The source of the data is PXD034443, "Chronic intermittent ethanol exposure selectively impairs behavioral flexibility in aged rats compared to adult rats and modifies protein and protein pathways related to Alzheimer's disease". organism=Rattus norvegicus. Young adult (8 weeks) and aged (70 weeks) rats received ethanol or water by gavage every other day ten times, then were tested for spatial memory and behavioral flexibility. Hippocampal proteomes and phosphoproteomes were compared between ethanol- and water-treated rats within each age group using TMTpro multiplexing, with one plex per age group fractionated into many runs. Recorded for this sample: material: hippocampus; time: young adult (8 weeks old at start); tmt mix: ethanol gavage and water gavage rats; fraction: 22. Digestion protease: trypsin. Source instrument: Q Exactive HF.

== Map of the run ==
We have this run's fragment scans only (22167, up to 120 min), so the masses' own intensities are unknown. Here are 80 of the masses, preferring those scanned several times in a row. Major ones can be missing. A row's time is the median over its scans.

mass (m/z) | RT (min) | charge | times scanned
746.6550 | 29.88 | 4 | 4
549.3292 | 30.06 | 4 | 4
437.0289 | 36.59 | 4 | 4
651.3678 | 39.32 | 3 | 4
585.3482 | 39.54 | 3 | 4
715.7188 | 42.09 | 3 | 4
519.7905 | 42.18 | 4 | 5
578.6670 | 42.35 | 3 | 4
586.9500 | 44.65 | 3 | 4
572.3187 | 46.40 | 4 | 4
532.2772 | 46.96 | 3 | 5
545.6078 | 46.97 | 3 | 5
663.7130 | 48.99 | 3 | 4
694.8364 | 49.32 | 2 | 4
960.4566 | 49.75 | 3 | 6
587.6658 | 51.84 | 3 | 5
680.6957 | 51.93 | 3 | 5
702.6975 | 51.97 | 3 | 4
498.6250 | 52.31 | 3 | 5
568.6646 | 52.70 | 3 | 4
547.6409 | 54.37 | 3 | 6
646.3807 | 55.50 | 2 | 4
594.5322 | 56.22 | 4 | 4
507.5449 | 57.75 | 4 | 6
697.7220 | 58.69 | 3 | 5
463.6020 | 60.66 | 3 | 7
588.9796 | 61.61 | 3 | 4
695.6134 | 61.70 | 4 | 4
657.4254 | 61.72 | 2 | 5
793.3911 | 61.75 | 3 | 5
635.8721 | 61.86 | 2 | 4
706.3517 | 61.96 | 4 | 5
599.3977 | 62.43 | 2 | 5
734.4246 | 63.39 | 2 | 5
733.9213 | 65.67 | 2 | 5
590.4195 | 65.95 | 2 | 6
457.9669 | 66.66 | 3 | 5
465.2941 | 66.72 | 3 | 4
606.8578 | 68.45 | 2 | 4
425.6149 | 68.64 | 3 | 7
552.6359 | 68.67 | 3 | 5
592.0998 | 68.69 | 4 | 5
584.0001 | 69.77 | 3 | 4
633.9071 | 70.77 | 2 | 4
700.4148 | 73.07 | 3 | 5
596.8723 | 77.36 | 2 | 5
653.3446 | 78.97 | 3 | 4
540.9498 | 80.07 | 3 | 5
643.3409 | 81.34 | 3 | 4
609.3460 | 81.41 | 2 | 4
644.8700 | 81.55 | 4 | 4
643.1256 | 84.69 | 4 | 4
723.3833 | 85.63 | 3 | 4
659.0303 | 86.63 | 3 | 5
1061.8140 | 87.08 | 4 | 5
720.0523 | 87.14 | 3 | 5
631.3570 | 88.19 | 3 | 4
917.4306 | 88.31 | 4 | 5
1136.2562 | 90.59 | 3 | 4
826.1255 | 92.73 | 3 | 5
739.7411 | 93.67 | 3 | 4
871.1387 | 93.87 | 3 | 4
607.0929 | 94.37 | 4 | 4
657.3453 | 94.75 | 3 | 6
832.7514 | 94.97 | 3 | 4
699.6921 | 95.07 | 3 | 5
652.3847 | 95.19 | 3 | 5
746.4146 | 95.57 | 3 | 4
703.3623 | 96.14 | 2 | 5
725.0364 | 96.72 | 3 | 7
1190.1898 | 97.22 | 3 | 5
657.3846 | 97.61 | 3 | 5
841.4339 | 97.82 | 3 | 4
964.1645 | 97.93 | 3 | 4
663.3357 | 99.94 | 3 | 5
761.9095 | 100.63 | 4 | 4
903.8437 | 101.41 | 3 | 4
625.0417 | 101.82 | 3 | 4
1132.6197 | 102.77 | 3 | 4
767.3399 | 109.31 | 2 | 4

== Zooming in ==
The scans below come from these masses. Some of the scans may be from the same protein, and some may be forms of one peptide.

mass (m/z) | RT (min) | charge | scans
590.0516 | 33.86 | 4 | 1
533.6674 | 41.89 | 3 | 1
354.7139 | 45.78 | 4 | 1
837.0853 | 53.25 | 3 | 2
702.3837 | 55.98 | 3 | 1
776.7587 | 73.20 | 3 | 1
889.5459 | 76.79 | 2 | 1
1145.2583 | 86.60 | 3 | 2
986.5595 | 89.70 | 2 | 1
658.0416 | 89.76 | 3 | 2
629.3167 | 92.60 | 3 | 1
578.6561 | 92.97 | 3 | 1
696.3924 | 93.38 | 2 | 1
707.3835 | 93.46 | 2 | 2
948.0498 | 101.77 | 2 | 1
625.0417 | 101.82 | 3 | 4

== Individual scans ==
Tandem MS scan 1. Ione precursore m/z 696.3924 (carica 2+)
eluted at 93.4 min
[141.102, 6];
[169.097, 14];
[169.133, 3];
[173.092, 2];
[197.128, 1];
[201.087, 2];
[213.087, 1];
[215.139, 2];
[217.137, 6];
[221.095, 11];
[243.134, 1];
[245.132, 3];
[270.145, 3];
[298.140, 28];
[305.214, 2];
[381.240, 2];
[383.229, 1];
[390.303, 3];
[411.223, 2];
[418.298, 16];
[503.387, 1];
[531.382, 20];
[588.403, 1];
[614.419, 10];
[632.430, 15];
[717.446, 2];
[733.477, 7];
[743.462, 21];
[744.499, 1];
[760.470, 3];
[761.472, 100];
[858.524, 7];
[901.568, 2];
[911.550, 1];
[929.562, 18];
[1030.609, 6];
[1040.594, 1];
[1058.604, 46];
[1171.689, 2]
Identified fragments:
m/z 221.095: y2 +MA
m/z 418.298: b1 +[TMTpro]-L
m/z 531.382: b2 +I
m/z 632.430: b3 +T
m/z 761.472: b4 +E
m/z 858.524: b5 +P
m/z 929.562: b6 +A
m/z 1058.604: b7 +E
m/z 1171.689: b8 +I
m/z 614.419: b3-H2O
m/z 743.462: b4-H2O
m/z 911.550: b6-H2O
m/z 1040.594: b7-H2O
m/z 390.303: a1
m/z 503.387: a2
m/z 733.477: a4
m/z 901.568: a6
m/z 1030.609: a7
m/z 141.102: int(PA-CO)
m/z 169.097: int(PA)
m/z 173.092: int(AE-CO)
m/z 197.128: int(IT-H2O)
m/z 201.087: int(AE)
m/z 215.139: int(IT)
m/z 217.137: int(IM-CO)
m/z 243.134: int(EI)
m/z 245.132: int(IM)
m/z 298.140: int(EPA)
m/z 411.223: int(PAEI)
m/z 305.214: whole tag
Proposed sequence: [TMTpro]-LITEPAEIMA
Confidence in the match: almost certain
Competing matches: none found
Source protein: Adenylyl cyclase-associated protein 2 (Cap2, P52481)

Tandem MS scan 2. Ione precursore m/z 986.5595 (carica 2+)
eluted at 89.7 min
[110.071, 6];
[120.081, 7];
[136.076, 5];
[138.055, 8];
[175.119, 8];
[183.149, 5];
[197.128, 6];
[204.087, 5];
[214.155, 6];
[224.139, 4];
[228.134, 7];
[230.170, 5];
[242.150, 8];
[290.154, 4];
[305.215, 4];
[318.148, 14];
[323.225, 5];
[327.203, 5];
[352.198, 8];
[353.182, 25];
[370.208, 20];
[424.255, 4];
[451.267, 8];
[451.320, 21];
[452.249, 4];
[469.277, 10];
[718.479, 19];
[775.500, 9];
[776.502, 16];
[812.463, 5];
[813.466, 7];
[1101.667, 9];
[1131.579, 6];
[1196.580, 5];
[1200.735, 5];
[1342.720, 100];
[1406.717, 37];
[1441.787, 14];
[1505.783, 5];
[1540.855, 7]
Identified fragments:
m/z 451.320: y1 +K[TMTpro]
m/z 718.479: y4 +PGI
m/z 775.500: y5 +G
m/z 318.148: b3 +M[Oxidation]GL
m/z 290.154: a3
m/z 305.215: whole tag
Proposed sequence: M[Oxidation]GLVDQLVDPLGPGIK[TMTpro]
Confidence in the match: more likely than not
Competing matches: none found
Source protein: Trifunctional enzyme subunit alpha, mitochondrial (Hadha, Q64428), if the peptide is right

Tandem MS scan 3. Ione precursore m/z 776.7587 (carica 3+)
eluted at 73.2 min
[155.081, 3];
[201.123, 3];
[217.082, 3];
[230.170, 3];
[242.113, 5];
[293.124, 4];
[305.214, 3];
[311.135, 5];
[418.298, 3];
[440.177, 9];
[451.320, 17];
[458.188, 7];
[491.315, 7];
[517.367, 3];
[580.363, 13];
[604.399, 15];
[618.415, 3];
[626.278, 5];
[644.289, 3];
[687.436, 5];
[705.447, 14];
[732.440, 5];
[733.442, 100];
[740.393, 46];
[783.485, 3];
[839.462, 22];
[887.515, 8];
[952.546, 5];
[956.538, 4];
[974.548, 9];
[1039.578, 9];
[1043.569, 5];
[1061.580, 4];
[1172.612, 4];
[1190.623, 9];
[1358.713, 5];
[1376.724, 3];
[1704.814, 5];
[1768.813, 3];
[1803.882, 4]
Identified fragments:
m/z 451.320: y1 +K[TMTpro]
m/z 580.363: y2 +E
m/z 740.393: y3 +C[Carbamidomethyl]
m/z 839.462: y4 +V
m/z 952.546: y5 +L
m/z 1039.578: y6 +S
m/z 491.315: b2 +[TMTpro]-SV
m/z 604.399: b3 +L
m/z 733.442: b4 +E
m/z 887.515: b6 +PG
m/z 974.548: b7 +S
m/z 1061.580: b8 +S
m/z 1190.623: b9 +E
m/z 1376.724: b11 +VS
m/z 956.538: b7-H2O
m/z 1043.569: b8-H2O
m/z 1172.612: b9-H2O
m/z 1358.713: b11-H2O
m/z 705.447: a4
m/z 155.081: int(PG)
m/z 201.123: int(SL)
m/z 217.082: int(SE)
m/z 242.113: int(PGS)
m/z 458.188: int(PGSSE)
m/z 305.214: whole tag
Proposed sequence: [TMTpro]-SVLEPGSSEVSLVC[Carbamidomethyl]EK[TMTpro]
Confidence in the match: almost certain
Competing matches: none found
Source protein: Ro60, Y RNA binding protein (Ro60, A0ABK0LK12)

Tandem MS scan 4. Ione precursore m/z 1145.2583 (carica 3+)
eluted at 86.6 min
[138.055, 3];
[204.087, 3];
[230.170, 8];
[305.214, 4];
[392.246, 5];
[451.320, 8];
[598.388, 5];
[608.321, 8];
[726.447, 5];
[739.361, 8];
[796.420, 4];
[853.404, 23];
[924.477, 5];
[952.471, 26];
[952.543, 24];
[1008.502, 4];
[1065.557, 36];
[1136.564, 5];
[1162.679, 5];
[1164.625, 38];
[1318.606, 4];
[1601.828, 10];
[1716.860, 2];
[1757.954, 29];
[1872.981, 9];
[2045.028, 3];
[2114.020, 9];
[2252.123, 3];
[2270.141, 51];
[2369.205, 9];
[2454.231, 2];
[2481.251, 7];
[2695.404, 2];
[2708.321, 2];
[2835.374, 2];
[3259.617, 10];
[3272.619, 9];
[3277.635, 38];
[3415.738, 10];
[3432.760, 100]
Identified fragments:
m/z 451.320: y1 +K[TMTpro]
m/z 598.388: y2 +F
m/z 726.447: y3 +Q
m/z 952.543: y5 +PE
m/z 1162.679: y7 +PI
m/z 1757.954: y11
m/z 1872.981: y12 +D
m/z 2045.028: y14 +GD
m/z 2270.141: y16 +PQ
m/z 2369.205: y17 +V
m/z 2695.404: y20 +NVL
m/z 392.246: b1 +[TMTpro]-S
m/z 608.321: b3 +SE
m/z 739.361: b4 +M
m/z 853.404: b5 +N
m/z 952.471: b6 +V
m/z 1065.557: b7 +L
m/z 1164.625: b8 +V
m/z 2708.321: b21
m/z 2252.123: y16-H2O
m/z 924.477: a6
m/z 305.214: whole tag
Proposed sequence: [TMTpro]-SSEMNVLVPQGDDYREFPIPEQFK[TMTpro]
Confidence in the match: almost certain
Competing matches: none found
Source protein: Adenylyl cyclase-associated protein 2 (Cap2, P52481)

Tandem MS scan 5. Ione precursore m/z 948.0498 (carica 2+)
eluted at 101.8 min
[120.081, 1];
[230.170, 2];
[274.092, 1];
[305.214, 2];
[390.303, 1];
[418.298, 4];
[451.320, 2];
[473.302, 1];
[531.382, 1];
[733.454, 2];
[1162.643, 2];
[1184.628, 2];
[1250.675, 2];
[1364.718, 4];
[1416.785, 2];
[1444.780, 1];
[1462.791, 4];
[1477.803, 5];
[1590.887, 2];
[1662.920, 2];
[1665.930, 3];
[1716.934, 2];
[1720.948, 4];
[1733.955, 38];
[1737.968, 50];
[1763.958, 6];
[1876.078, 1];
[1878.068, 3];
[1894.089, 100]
Identified fragments:
m/z 451.320: y1 +K[TMTpro]
m/z 1250.675: y8
m/z 1364.718: y9 +N
m/z 1477.803: y10 +I
m/z 418.298: b1 +[TMTpro]-L
m/z 531.382: b2 +I
m/z 1184.628: b8
m/z 1444.780: b10 +FL
m/z 390.303: a1
m/z 1416.785: a10
m/z 120.081: imm. F
m/z 305.214: whole tag
Proposed sequence: [TMTpro]-LINSMVAEFLK[TMTpro] + a sodium ion in place of a proton (+21.982 Da) (site open)
Confidence in the match: about even
Competing matches: none found
Source protein: Adenylyl cyclase-associated protein 2 (Cap2, P52481), if the peptide is right

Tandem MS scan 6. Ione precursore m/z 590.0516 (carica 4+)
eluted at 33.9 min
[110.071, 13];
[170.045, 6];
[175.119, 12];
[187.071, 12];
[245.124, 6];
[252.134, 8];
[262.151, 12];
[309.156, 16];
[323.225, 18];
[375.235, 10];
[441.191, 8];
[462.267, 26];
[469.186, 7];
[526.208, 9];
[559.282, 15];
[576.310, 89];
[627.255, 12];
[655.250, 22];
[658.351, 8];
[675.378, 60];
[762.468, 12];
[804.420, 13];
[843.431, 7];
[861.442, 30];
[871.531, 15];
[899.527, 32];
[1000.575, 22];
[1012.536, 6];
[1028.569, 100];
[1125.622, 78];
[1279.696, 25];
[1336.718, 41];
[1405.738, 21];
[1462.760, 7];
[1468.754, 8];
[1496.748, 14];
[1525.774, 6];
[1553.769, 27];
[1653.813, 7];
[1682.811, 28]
Identified fragments:
m/z 175.119: y1 +R
m/z 262.151: y2 +S
m/z 375.235: y3 +L
m/z 462.267: y4 +S
m/z 576.310: y5 +N
m/z 675.378: y6 +V
m/z 804.420: y7 +E
m/z 861.442: y8 +G
m/z 762.468: b5
m/z 899.527: b6 +H
m/z 1028.569: b7 +E
m/z 1125.622: b8 +P
m/z 1279.696: b10 +PG
m/z 1336.718: b11 +G
m/z 1496.748: b12 +C[Carbamidomethyl]
m/z 1553.769: b13 +G
m/z 1682.811: b14 +E
m/z 245.124: y2-NH3
m/z 559.282: y5-NH3
m/z 658.351: y6-NH3
m/z 843.431: y8-H2O
m/z 871.531: a6
m/z 1000.575: a7
m/z 1468.754: a12
m/z 1525.774: a13
m/z 187.071: int(GE)
m/z 252.134: int(PPG)
m/z 309.156: int(PPGG)
m/z 469.186: int(PPGGC[Carbamidomethyl])
m/z 526.208: int(PPGGC[Carbamidomethyl]G)
m/z 110.071: imm. H
Proposed sequence: [TMTpro]-LSSGLHEPPGGC[Carbamidomethyl]GEVNSLSR
Confidence in the match: almost certain
Competing matches: none found
Source protein: Adenylyl cyclase-associated protein 2 (Cap2, P52481)

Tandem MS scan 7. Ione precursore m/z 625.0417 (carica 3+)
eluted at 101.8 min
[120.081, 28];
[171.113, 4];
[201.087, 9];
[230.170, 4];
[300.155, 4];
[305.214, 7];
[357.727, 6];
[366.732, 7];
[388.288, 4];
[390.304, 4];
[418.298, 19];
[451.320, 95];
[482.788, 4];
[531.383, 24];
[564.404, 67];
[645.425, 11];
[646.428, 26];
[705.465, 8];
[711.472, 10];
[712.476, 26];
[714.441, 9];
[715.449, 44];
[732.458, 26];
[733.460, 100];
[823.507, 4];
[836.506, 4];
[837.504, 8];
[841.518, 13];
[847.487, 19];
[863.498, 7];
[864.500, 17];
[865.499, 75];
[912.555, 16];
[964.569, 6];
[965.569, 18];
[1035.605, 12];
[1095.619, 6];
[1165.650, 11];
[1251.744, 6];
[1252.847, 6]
Identified fragments:
m/z 451.320: y1 +K[TMTpro]
m/z 564.404: y2 +L
m/z 711.472: y3 +F
m/z 418.298: b1 +[TMTpro]-L
m/z 531.383: b2 +I
m/z 645.425: b3 +N
m/z 732.458: b4 +S
m/z 863.498: b5 +M
m/z 714.441: b4-H2O
m/z 390.304: a1
m/z 300.155: int(VAE)
m/z 120.081: imm. F
m/z 305.214: whole tag
Proposed sequence: [TMTpro]-LINSMVAEFLK[TMTpro]
Confidence in the match: almost certain
Competing matches: none found
Source protein: Adenylyl cyclase-associated protein 2 (Cap2, P52481)

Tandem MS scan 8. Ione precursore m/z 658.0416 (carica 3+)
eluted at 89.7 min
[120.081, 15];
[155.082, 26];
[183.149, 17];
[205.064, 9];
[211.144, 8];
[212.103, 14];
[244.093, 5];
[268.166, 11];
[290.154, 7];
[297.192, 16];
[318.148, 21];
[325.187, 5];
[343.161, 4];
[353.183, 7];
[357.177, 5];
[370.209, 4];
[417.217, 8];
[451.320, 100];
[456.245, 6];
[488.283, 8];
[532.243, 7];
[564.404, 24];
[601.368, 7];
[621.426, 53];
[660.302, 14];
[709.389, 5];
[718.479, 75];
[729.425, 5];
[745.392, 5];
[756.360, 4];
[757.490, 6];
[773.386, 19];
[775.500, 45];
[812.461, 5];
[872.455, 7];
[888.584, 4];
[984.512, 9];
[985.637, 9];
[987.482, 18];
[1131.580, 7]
Identified fragments:
m/z 451.320: y1 +K[TMTpro]
m/z 564.404: y2 +I
m/z 621.426: y3 +G
m/z 718.479: y4 +P
m/z 775.500: y5 +G
m/z 888.584: y6 +L
m/z 985.637: y7 +P
m/z 205.064: b2 +M[Oxidation]G
m/z 318.148: b3 +L
m/z 417.217: b4 +V
m/z 532.243: b5 +D
m/z 660.302: b6 +Q
m/z 773.386: b7 +L
m/z 872.455: b8 +V
m/z 987.482: b9 +D
m/z 709.389: b7-CH4SO
m/z 756.360: b7-NH3
m/z 290.154: a3
m/z 745.392: a7
m/z 155.082: int(GP)
m/z 183.149: int(PL-CO)
m/z 211.144: int(PL)
m/z 212.103: int(GPG)
m/z 244.093: int(DQ)
m/z 268.166: int(PLG)
m/z 325.187: int(LGPG)
m/z 343.161: int(VDQ)
m/z 357.177: int(DQL)
m/z 456.245: int(LVDQ)
Proposed sequence: M[Oxidation]GLVDQLVDPLGPGIK[TMTpro]
Confidence in the match: almost certain
Competing matches: none found
Source protein: Trifunctional enzyme subunit alpha, mitochondrial (Hadha, Q64428)

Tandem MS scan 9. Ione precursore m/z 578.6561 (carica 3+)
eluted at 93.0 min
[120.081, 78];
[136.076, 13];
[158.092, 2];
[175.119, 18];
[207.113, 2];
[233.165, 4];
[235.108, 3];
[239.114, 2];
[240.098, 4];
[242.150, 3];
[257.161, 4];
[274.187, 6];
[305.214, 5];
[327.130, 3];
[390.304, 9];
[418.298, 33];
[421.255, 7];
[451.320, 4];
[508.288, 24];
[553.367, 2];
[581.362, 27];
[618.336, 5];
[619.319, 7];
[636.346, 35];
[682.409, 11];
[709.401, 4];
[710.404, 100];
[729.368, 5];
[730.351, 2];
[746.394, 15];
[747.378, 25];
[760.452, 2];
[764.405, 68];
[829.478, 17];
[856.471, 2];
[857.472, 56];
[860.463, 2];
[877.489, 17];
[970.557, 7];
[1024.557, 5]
Identified fragments:
m/z 175.119: y1 +R
m/z 274.187: y2 +V
m/z 421.255: y3 +F
m/z 508.288: y4 +S
m/z 636.346: y5 +Q
m/z 764.405: y6 +Q
m/z 877.489: y7 +I
m/z 1024.557: y8 +F
m/z 418.298: b1 +[TMTpro]-I
m/z 581.362: b2 +Y
m/z 710.404: b3 +E
m/z 857.472: b4 +F
m/z 970.557: b5 +I
m/z 158.092: y1-NH3
m/z 257.161: y2-NH3
m/z 618.336: y5-H2O
m/z 619.319: y5-NH3
m/z 746.394: y6-H2O
m/z 747.378: y6-NH3
m/z 860.463: y7-NH3
m/z 390.304: a1
m/z 553.367: a2
m/z 682.409: a3
m/z 829.478: a4
m/z 207.113: int(SF-CO)
m/z 235.108: int(SF)
m/z 242.150: int(IQ)
m/z 120.081: imm. F
m/z 136.076: imm. Y
m/z 305.214: whole tag
Proposed sequence: [TMTpro]-IYEFIQQSFVR
Confidence in the match: almost certain
Competing matches: none found
Source protein: Sodium channel protein type 1 subunit alpha (Scn1a, P04774)

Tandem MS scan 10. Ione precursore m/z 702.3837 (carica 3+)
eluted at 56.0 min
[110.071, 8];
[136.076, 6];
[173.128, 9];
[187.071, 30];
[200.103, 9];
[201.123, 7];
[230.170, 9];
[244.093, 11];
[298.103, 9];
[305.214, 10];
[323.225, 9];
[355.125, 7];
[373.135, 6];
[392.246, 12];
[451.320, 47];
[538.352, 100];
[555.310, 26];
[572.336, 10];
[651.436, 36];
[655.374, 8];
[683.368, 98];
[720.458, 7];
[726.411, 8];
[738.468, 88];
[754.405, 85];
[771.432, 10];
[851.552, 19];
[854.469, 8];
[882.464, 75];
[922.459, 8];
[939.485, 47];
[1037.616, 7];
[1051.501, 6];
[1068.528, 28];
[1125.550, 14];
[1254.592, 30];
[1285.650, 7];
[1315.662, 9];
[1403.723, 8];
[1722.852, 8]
Identified fragments:
m/z 451.320: y1 +K[TMTpro]
m/z 538.352: y2 +S
m/z 651.436: y3 +L
m/z 738.468: y4 +S
m/z 851.552: y5 +I
m/z 1037.616: y7 +GE
m/z 392.246: b1 +[TMTpro]-S
m/z 555.310: b2 +Y
m/z 683.368: b3 +Q
m/z 754.405: b4 +A
m/z 882.464: b5 +Q
m/z 939.485: b6 +G
m/z 1068.528: b7 +E
m/z 1125.550: b8 +G
m/z 1254.592: b9 +E
m/z 720.458: y4-H2O
m/z 922.459: b6-NH3
m/z 1051.501: b7-NH3
m/z 655.374: a3
m/z 726.411: a4
m/z 854.469: a5
m/z 173.128: int(IS-CO)
m/z 187.071: int(GE)
m/z 200.103: int(QA)
m/z 201.123: int(IS)
m/z 244.093: int(GEG)
m/z 373.135: int(GEGE)
m/z 136.076: imm. Y
m/z 305.214: whole tag
Proposed sequence: [TMTpro]-SYQAQGEGEISLSK[TMTpro]
Confidence in the match: almost certain
Competing matches: none found
Source protein: SH3 and multiple ankyrin repeat domains protein 1 (Shank1, Q9WV48)

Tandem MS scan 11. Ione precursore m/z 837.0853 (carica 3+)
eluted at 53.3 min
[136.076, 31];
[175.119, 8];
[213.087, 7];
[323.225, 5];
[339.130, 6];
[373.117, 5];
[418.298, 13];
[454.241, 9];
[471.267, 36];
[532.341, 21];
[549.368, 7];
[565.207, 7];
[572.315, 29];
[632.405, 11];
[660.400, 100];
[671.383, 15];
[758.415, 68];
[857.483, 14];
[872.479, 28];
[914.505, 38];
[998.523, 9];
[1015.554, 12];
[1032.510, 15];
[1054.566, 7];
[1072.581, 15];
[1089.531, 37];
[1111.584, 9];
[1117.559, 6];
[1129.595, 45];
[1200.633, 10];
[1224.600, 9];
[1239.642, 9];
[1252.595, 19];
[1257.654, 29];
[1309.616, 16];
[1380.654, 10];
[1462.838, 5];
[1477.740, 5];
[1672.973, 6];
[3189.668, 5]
Identified fragments:
m/z 175.119: y1 +R
m/z 471.267: y4 +PAQ
m/z 572.315: y5 +T
m/z 671.383: y6 +V
m/z 758.415: y7 +S
m/z 857.483: y8 +V
m/z 914.505: y9 +G
m/z 1015.554: y10 +T
m/z 1072.581: y11 +G
m/z 1129.595: y12 +G
m/z 1200.633: y13 +A
m/z 1257.654: y14 +G
m/z 1477.740: y16 +GY
m/z 418.298: b1 +[TMTpro]-L
m/z 532.341: b2 +N
m/z 660.400: b3 +Q
m/z 872.479: b5 +PD
m/z 1032.510: b6 +C[Carbamidomethyl]
m/z 1089.531: b7 +G
m/z 1252.595: b8 +Y
m/z 1309.616: b9 +G
m/z 1380.654: b10 +A
m/z 454.241: y4-NH3
m/z 998.523: y10-NH3
m/z 1054.566: y11-H2O
m/z 1111.584: y12-H2O
m/z 1239.642: y14-H2O
m/z 632.405: a3
m/z 1224.600: a8
m/z 213.087: int(PD)
m/z 373.117: int(PDC[Carbamidomethyl])
m/z 136.076: imm. Y
Proposed sequence: [TMTpro]-LNQPDC[Carbamidomethyl]GYGAGGTGVSVTPAQR
Confidence in the match: almost certain
Competing matches: none found
Source protein: NLR family member X1 (Nlrx1, Q5FVQ8)

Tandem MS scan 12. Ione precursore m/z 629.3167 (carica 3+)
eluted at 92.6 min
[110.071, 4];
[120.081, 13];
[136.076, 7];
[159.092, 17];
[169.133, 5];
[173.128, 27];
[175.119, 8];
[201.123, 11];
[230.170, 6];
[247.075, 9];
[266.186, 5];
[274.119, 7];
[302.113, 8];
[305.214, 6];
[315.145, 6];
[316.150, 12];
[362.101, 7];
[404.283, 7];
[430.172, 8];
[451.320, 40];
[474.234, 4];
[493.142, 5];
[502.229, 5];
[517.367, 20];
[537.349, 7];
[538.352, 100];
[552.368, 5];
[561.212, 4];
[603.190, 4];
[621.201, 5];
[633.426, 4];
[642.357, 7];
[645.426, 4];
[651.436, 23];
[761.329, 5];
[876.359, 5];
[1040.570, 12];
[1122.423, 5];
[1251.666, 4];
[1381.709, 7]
Identified fragments:
m/z 451.320: y1 +K[TMTpro]
m/z 538.352: y2 +S
m/z 651.436: y3 +L
m/z 201.123: b2 +SL
m/z 316.150: b3 +D
m/z 502.229: b4 +W
m/z 761.329: b6 +QM
m/z 876.359: b7 +D
m/z 1122.423: b9 +MD
m/z 633.426: y3-H2O
m/z 173.128: a2
m/z 474.234: a4
m/z 247.075: int(MD)
m/z 274.119: int(DW-CO)
m/z 302.113: int(DW)
m/z 315.145: int(WQ)
m/z 362.101: int(DMD)
m/z 430.172: int(DWQ)
m/z 493.142: int(MDMD)
m/z 561.212: int(DWQM)
m/z 159.092: imm. W
m/z 305.214: whole tag
Proposed sequence: SLDWQMDMDLLSK[TMTpro]
Confidence in the match: almost certain
Competing matches: none found
Source protein: 26S proteasome non-ATPase regulatory subunit 6 (Psmd6, Q6PCT9)

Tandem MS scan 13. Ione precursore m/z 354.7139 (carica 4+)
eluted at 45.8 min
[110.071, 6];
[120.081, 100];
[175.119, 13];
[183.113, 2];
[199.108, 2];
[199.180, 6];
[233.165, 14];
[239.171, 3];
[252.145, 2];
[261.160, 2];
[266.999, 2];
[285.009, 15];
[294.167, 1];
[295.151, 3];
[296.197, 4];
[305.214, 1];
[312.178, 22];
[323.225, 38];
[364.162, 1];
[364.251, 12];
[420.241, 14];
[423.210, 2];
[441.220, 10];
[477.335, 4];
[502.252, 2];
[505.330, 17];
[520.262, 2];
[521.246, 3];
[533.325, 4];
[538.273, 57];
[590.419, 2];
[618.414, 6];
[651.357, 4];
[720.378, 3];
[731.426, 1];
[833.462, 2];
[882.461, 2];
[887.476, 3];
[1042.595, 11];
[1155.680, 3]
Identified fragments:
m/z 175.119: y1 +R
m/z 312.178: y2 +H
m/z 441.220: y3 +E
m/z 538.273: y4 +P
m/z 651.357: y5 +L
m/z 294.167: y2-H2O
m/z 295.151: y2-NH3
m/z 423.210: y3-H2O
m/z 520.262: y4-H2O
m/z 521.246: y4-NH3
m/z 720.378: y6-H2O
m/z 833.462: y7-H2O
m/z 364.162: int(PEH)
m/z 110.071: imm. H
m/z 120.081: imm. F
m/z 305.214: whole tag
Proposed sequence: [TMTpro]-FLLSLPEHR
Confidence in the match: almost certain
Competing matches: none found
Source protein: 26S proteasome non-ATPase regulatory subunit 6 (Psmd6, Q6PCT9)

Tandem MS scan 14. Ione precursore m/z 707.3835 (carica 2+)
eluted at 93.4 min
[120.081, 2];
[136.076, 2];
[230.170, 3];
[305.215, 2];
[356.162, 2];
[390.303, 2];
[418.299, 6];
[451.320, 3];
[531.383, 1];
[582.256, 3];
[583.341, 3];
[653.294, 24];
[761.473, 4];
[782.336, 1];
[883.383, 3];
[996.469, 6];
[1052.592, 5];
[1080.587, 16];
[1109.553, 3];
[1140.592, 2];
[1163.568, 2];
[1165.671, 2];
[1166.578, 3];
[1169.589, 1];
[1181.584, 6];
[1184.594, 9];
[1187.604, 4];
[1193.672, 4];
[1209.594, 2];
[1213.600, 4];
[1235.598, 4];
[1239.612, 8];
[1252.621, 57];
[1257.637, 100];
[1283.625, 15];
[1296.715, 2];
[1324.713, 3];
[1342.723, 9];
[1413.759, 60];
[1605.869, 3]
Against scan 1, the neutral mass is about 21.98 Da heavier. The peaks in common include scan 1's b1, b2 and b4. Shifted by that mass: that scan's b7 to 1080.587, b8 to 1193.672.
Identified fragments:
m/z 653.294: y6
m/z 782.336: y7 +E
m/z 883.383: y8 +T
m/z 996.469: y9 +I
m/z 418.299: b1 +[TMTpro]-L
m/z 531.383: b2 +I
m/z 761.473: b4 +TE
m/z 1080.587: b7 +PAE[Cation:Na]
m/z 1193.672: b8 +I
m/z 1324.713: b9 +M
m/z 390.303: a1
m/z 1052.592: a7
m/z 1165.671: a8
m/z 1296.715: a9
m/z 1413.759: parent
m/z 305.215: whole tag
Proposed sequence: [TMTpro]-LITEPAEIMA with a sodium ion in place of a proton (+21.982 Da); the site is not settled
Confidence in the match: highly likely
Competing matches: none found
Source protein: Adenylyl cyclase-associated protein 2 (Cap2, P52481)

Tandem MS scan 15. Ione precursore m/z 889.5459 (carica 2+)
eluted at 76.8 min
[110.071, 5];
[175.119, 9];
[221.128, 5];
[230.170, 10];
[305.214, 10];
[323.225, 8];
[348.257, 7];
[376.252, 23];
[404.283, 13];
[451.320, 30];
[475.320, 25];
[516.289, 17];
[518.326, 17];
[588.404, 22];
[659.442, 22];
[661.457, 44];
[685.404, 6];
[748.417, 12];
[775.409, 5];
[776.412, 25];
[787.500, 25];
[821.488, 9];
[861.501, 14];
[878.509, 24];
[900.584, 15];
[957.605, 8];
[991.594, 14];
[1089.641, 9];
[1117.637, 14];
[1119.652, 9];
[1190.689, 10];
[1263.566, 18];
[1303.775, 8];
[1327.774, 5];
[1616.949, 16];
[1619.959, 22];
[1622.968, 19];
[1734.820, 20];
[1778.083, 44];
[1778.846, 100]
Identified fragments:
m/z 451.320: y1 +K[TMTpro]
m/z 661.457: y3 +PI
m/z 821.488: y4 +C[Carbamidomethyl]
m/z 878.509: y5 +G
m/z 991.594: y6 +L
m/z 1119.652: y7 +Q
m/z 1190.689: y8 +A
m/z 1303.775: y9 +L
m/z 376.252: b1 +[TMTpro]-A
m/z 475.320: b2 +V
m/z 588.404: b3 +L
m/z 659.442: b4 +A
m/z 787.500: b5 +Q
m/z 900.584: b6 +L
m/z 957.605: b7 +G
m/z 1117.637: b8 +C[Carbamidomethyl]
m/z 1327.774: b10 +PI
m/z 348.257: a1
m/z 1089.641: a8
m/z 1778.083: parent
m/z 305.214: whole tag
Proposed sequence: [TMTpro]-AVLAQLGC[Carbamidomethyl]PIK[TMTpro]
Confidence in the match: almost certain
Competing matches: none found
Source protein: NLR family member X1 (Nlrx1, Q5FVQ8)

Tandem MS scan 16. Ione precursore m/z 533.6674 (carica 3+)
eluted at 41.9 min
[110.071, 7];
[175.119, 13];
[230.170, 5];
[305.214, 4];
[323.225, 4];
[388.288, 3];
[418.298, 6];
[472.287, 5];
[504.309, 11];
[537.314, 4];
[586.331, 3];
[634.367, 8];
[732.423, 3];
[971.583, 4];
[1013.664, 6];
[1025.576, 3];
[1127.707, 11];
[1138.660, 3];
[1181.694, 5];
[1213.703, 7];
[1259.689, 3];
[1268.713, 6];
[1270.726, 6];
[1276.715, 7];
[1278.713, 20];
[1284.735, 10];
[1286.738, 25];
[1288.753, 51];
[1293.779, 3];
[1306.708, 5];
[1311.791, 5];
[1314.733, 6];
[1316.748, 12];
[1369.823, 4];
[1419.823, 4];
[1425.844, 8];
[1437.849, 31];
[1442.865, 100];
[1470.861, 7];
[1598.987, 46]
Identified fragments:
m/z 175.119: y1 +R
m/z 472.287: y4 +PSL
m/z 586.331: y5 +N
m/z 1181.694: y7 +YK[TMTpro]
m/z 418.298: b1 +[TMTpro]-I
m/z 1013.664: b3 +YK[TMTpro]
m/z 1127.707: b4 +N
m/z 1311.791: b6 +PS
m/z 1293.779: b6-H2O
m/z 1598.987: parent
m/z 305.214: whole tag
Proposed sequence: [TMTpro]-IYK[TMTpro]NPSLR
Confidence in the match: highly likely
Competing matches: none found
Source protein: Adenylyl cyclase-associated protein 2 (Cap2, P52481)

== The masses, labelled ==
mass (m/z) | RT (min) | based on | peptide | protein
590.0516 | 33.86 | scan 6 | [TMTpro]-LSSGLHEPPGGC[Carbamidomethyl]GEVNSLSR | Cap2
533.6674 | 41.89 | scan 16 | [TMTpro]-IYK[TMTpro]NPSLR | Cap2
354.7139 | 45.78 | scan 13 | [TMTpro]-FLLSLPEHR | Psmd6
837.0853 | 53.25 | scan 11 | [TMTpro]-LNQPDC[Carbamidomethyl]GYGAGGTGVSVTPAQR | Nlrx1
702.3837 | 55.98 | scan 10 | [TMTpro]-SYQAQGEGEISLSK[TMTpro] | Shank1
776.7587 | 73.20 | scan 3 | [TMTpro]-SVLEPGSSEVSLVC[Carbamidomethyl]EK[TMTpro] | Ro60
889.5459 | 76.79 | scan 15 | [TMTpro]-AVLAQLGC[Carbamidomethyl]PIK[TMTpro] | Nlrx1
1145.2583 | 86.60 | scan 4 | [TMTpro]-SSEMNVLVPQGDDYREFPIPEQFK[TMTpro] | Cap2
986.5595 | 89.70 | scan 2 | M[Oxidation]GLVDQLVDPLGPGIK[TMTpro] (uncertain) | Hadha, if the peptide is right
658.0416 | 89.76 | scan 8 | M[Oxidation]GLVDQLVDPLGPGIK[TMTpro] | Hadha
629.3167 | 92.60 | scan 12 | SLDWQMDMDLLSK[TMTpro] | Psmd6
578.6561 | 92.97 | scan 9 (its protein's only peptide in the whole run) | [TMTpro]-IYEFIQQSFVR | Scn1a (rests on one peptide)
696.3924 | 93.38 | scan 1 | [TMTpro]-LITEPAEIMA | Cap2
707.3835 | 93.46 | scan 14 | [TMTpro]-LITEPAEIMA plus a sodium ion in place of a proton (+21.982 Da), site not determined | Cap2
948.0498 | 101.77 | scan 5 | [TMTpro]-LINSMVAEFLK[TMTpro] with a sodium ion in place of a proton (+21.982 Da) (unlocalised) (only a guess) | Cap2, if the peptide is right
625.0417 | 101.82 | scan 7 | [TMTpro]-LINSMVAEFLK[TMTpro] | Cap2

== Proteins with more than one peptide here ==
- Scans 1, 4, 6, 7, 14 and 16: 5 peptides of Adenylyl cyclase-associated protein 2 (Cap2, P52481). These scans cover residues 21-40, 53-63, 287-294, 437-460 and 468-477 of its 477 residues. Scan 5 may belong here too.
- Scans 11 and 15: 2 peptides of NLR family member X1 (Nlrx1, Q5FVQ8). These scans cover residues 324-345 and 635-645 of its 973 residues.
- Scans 12 and 13: 2 peptides of 26S proteasome non-ATPase regulatory subunit 6 (Psmd6, Q6PCT9). These scans cover residues 24-32 and 60-72 of its 389 residues.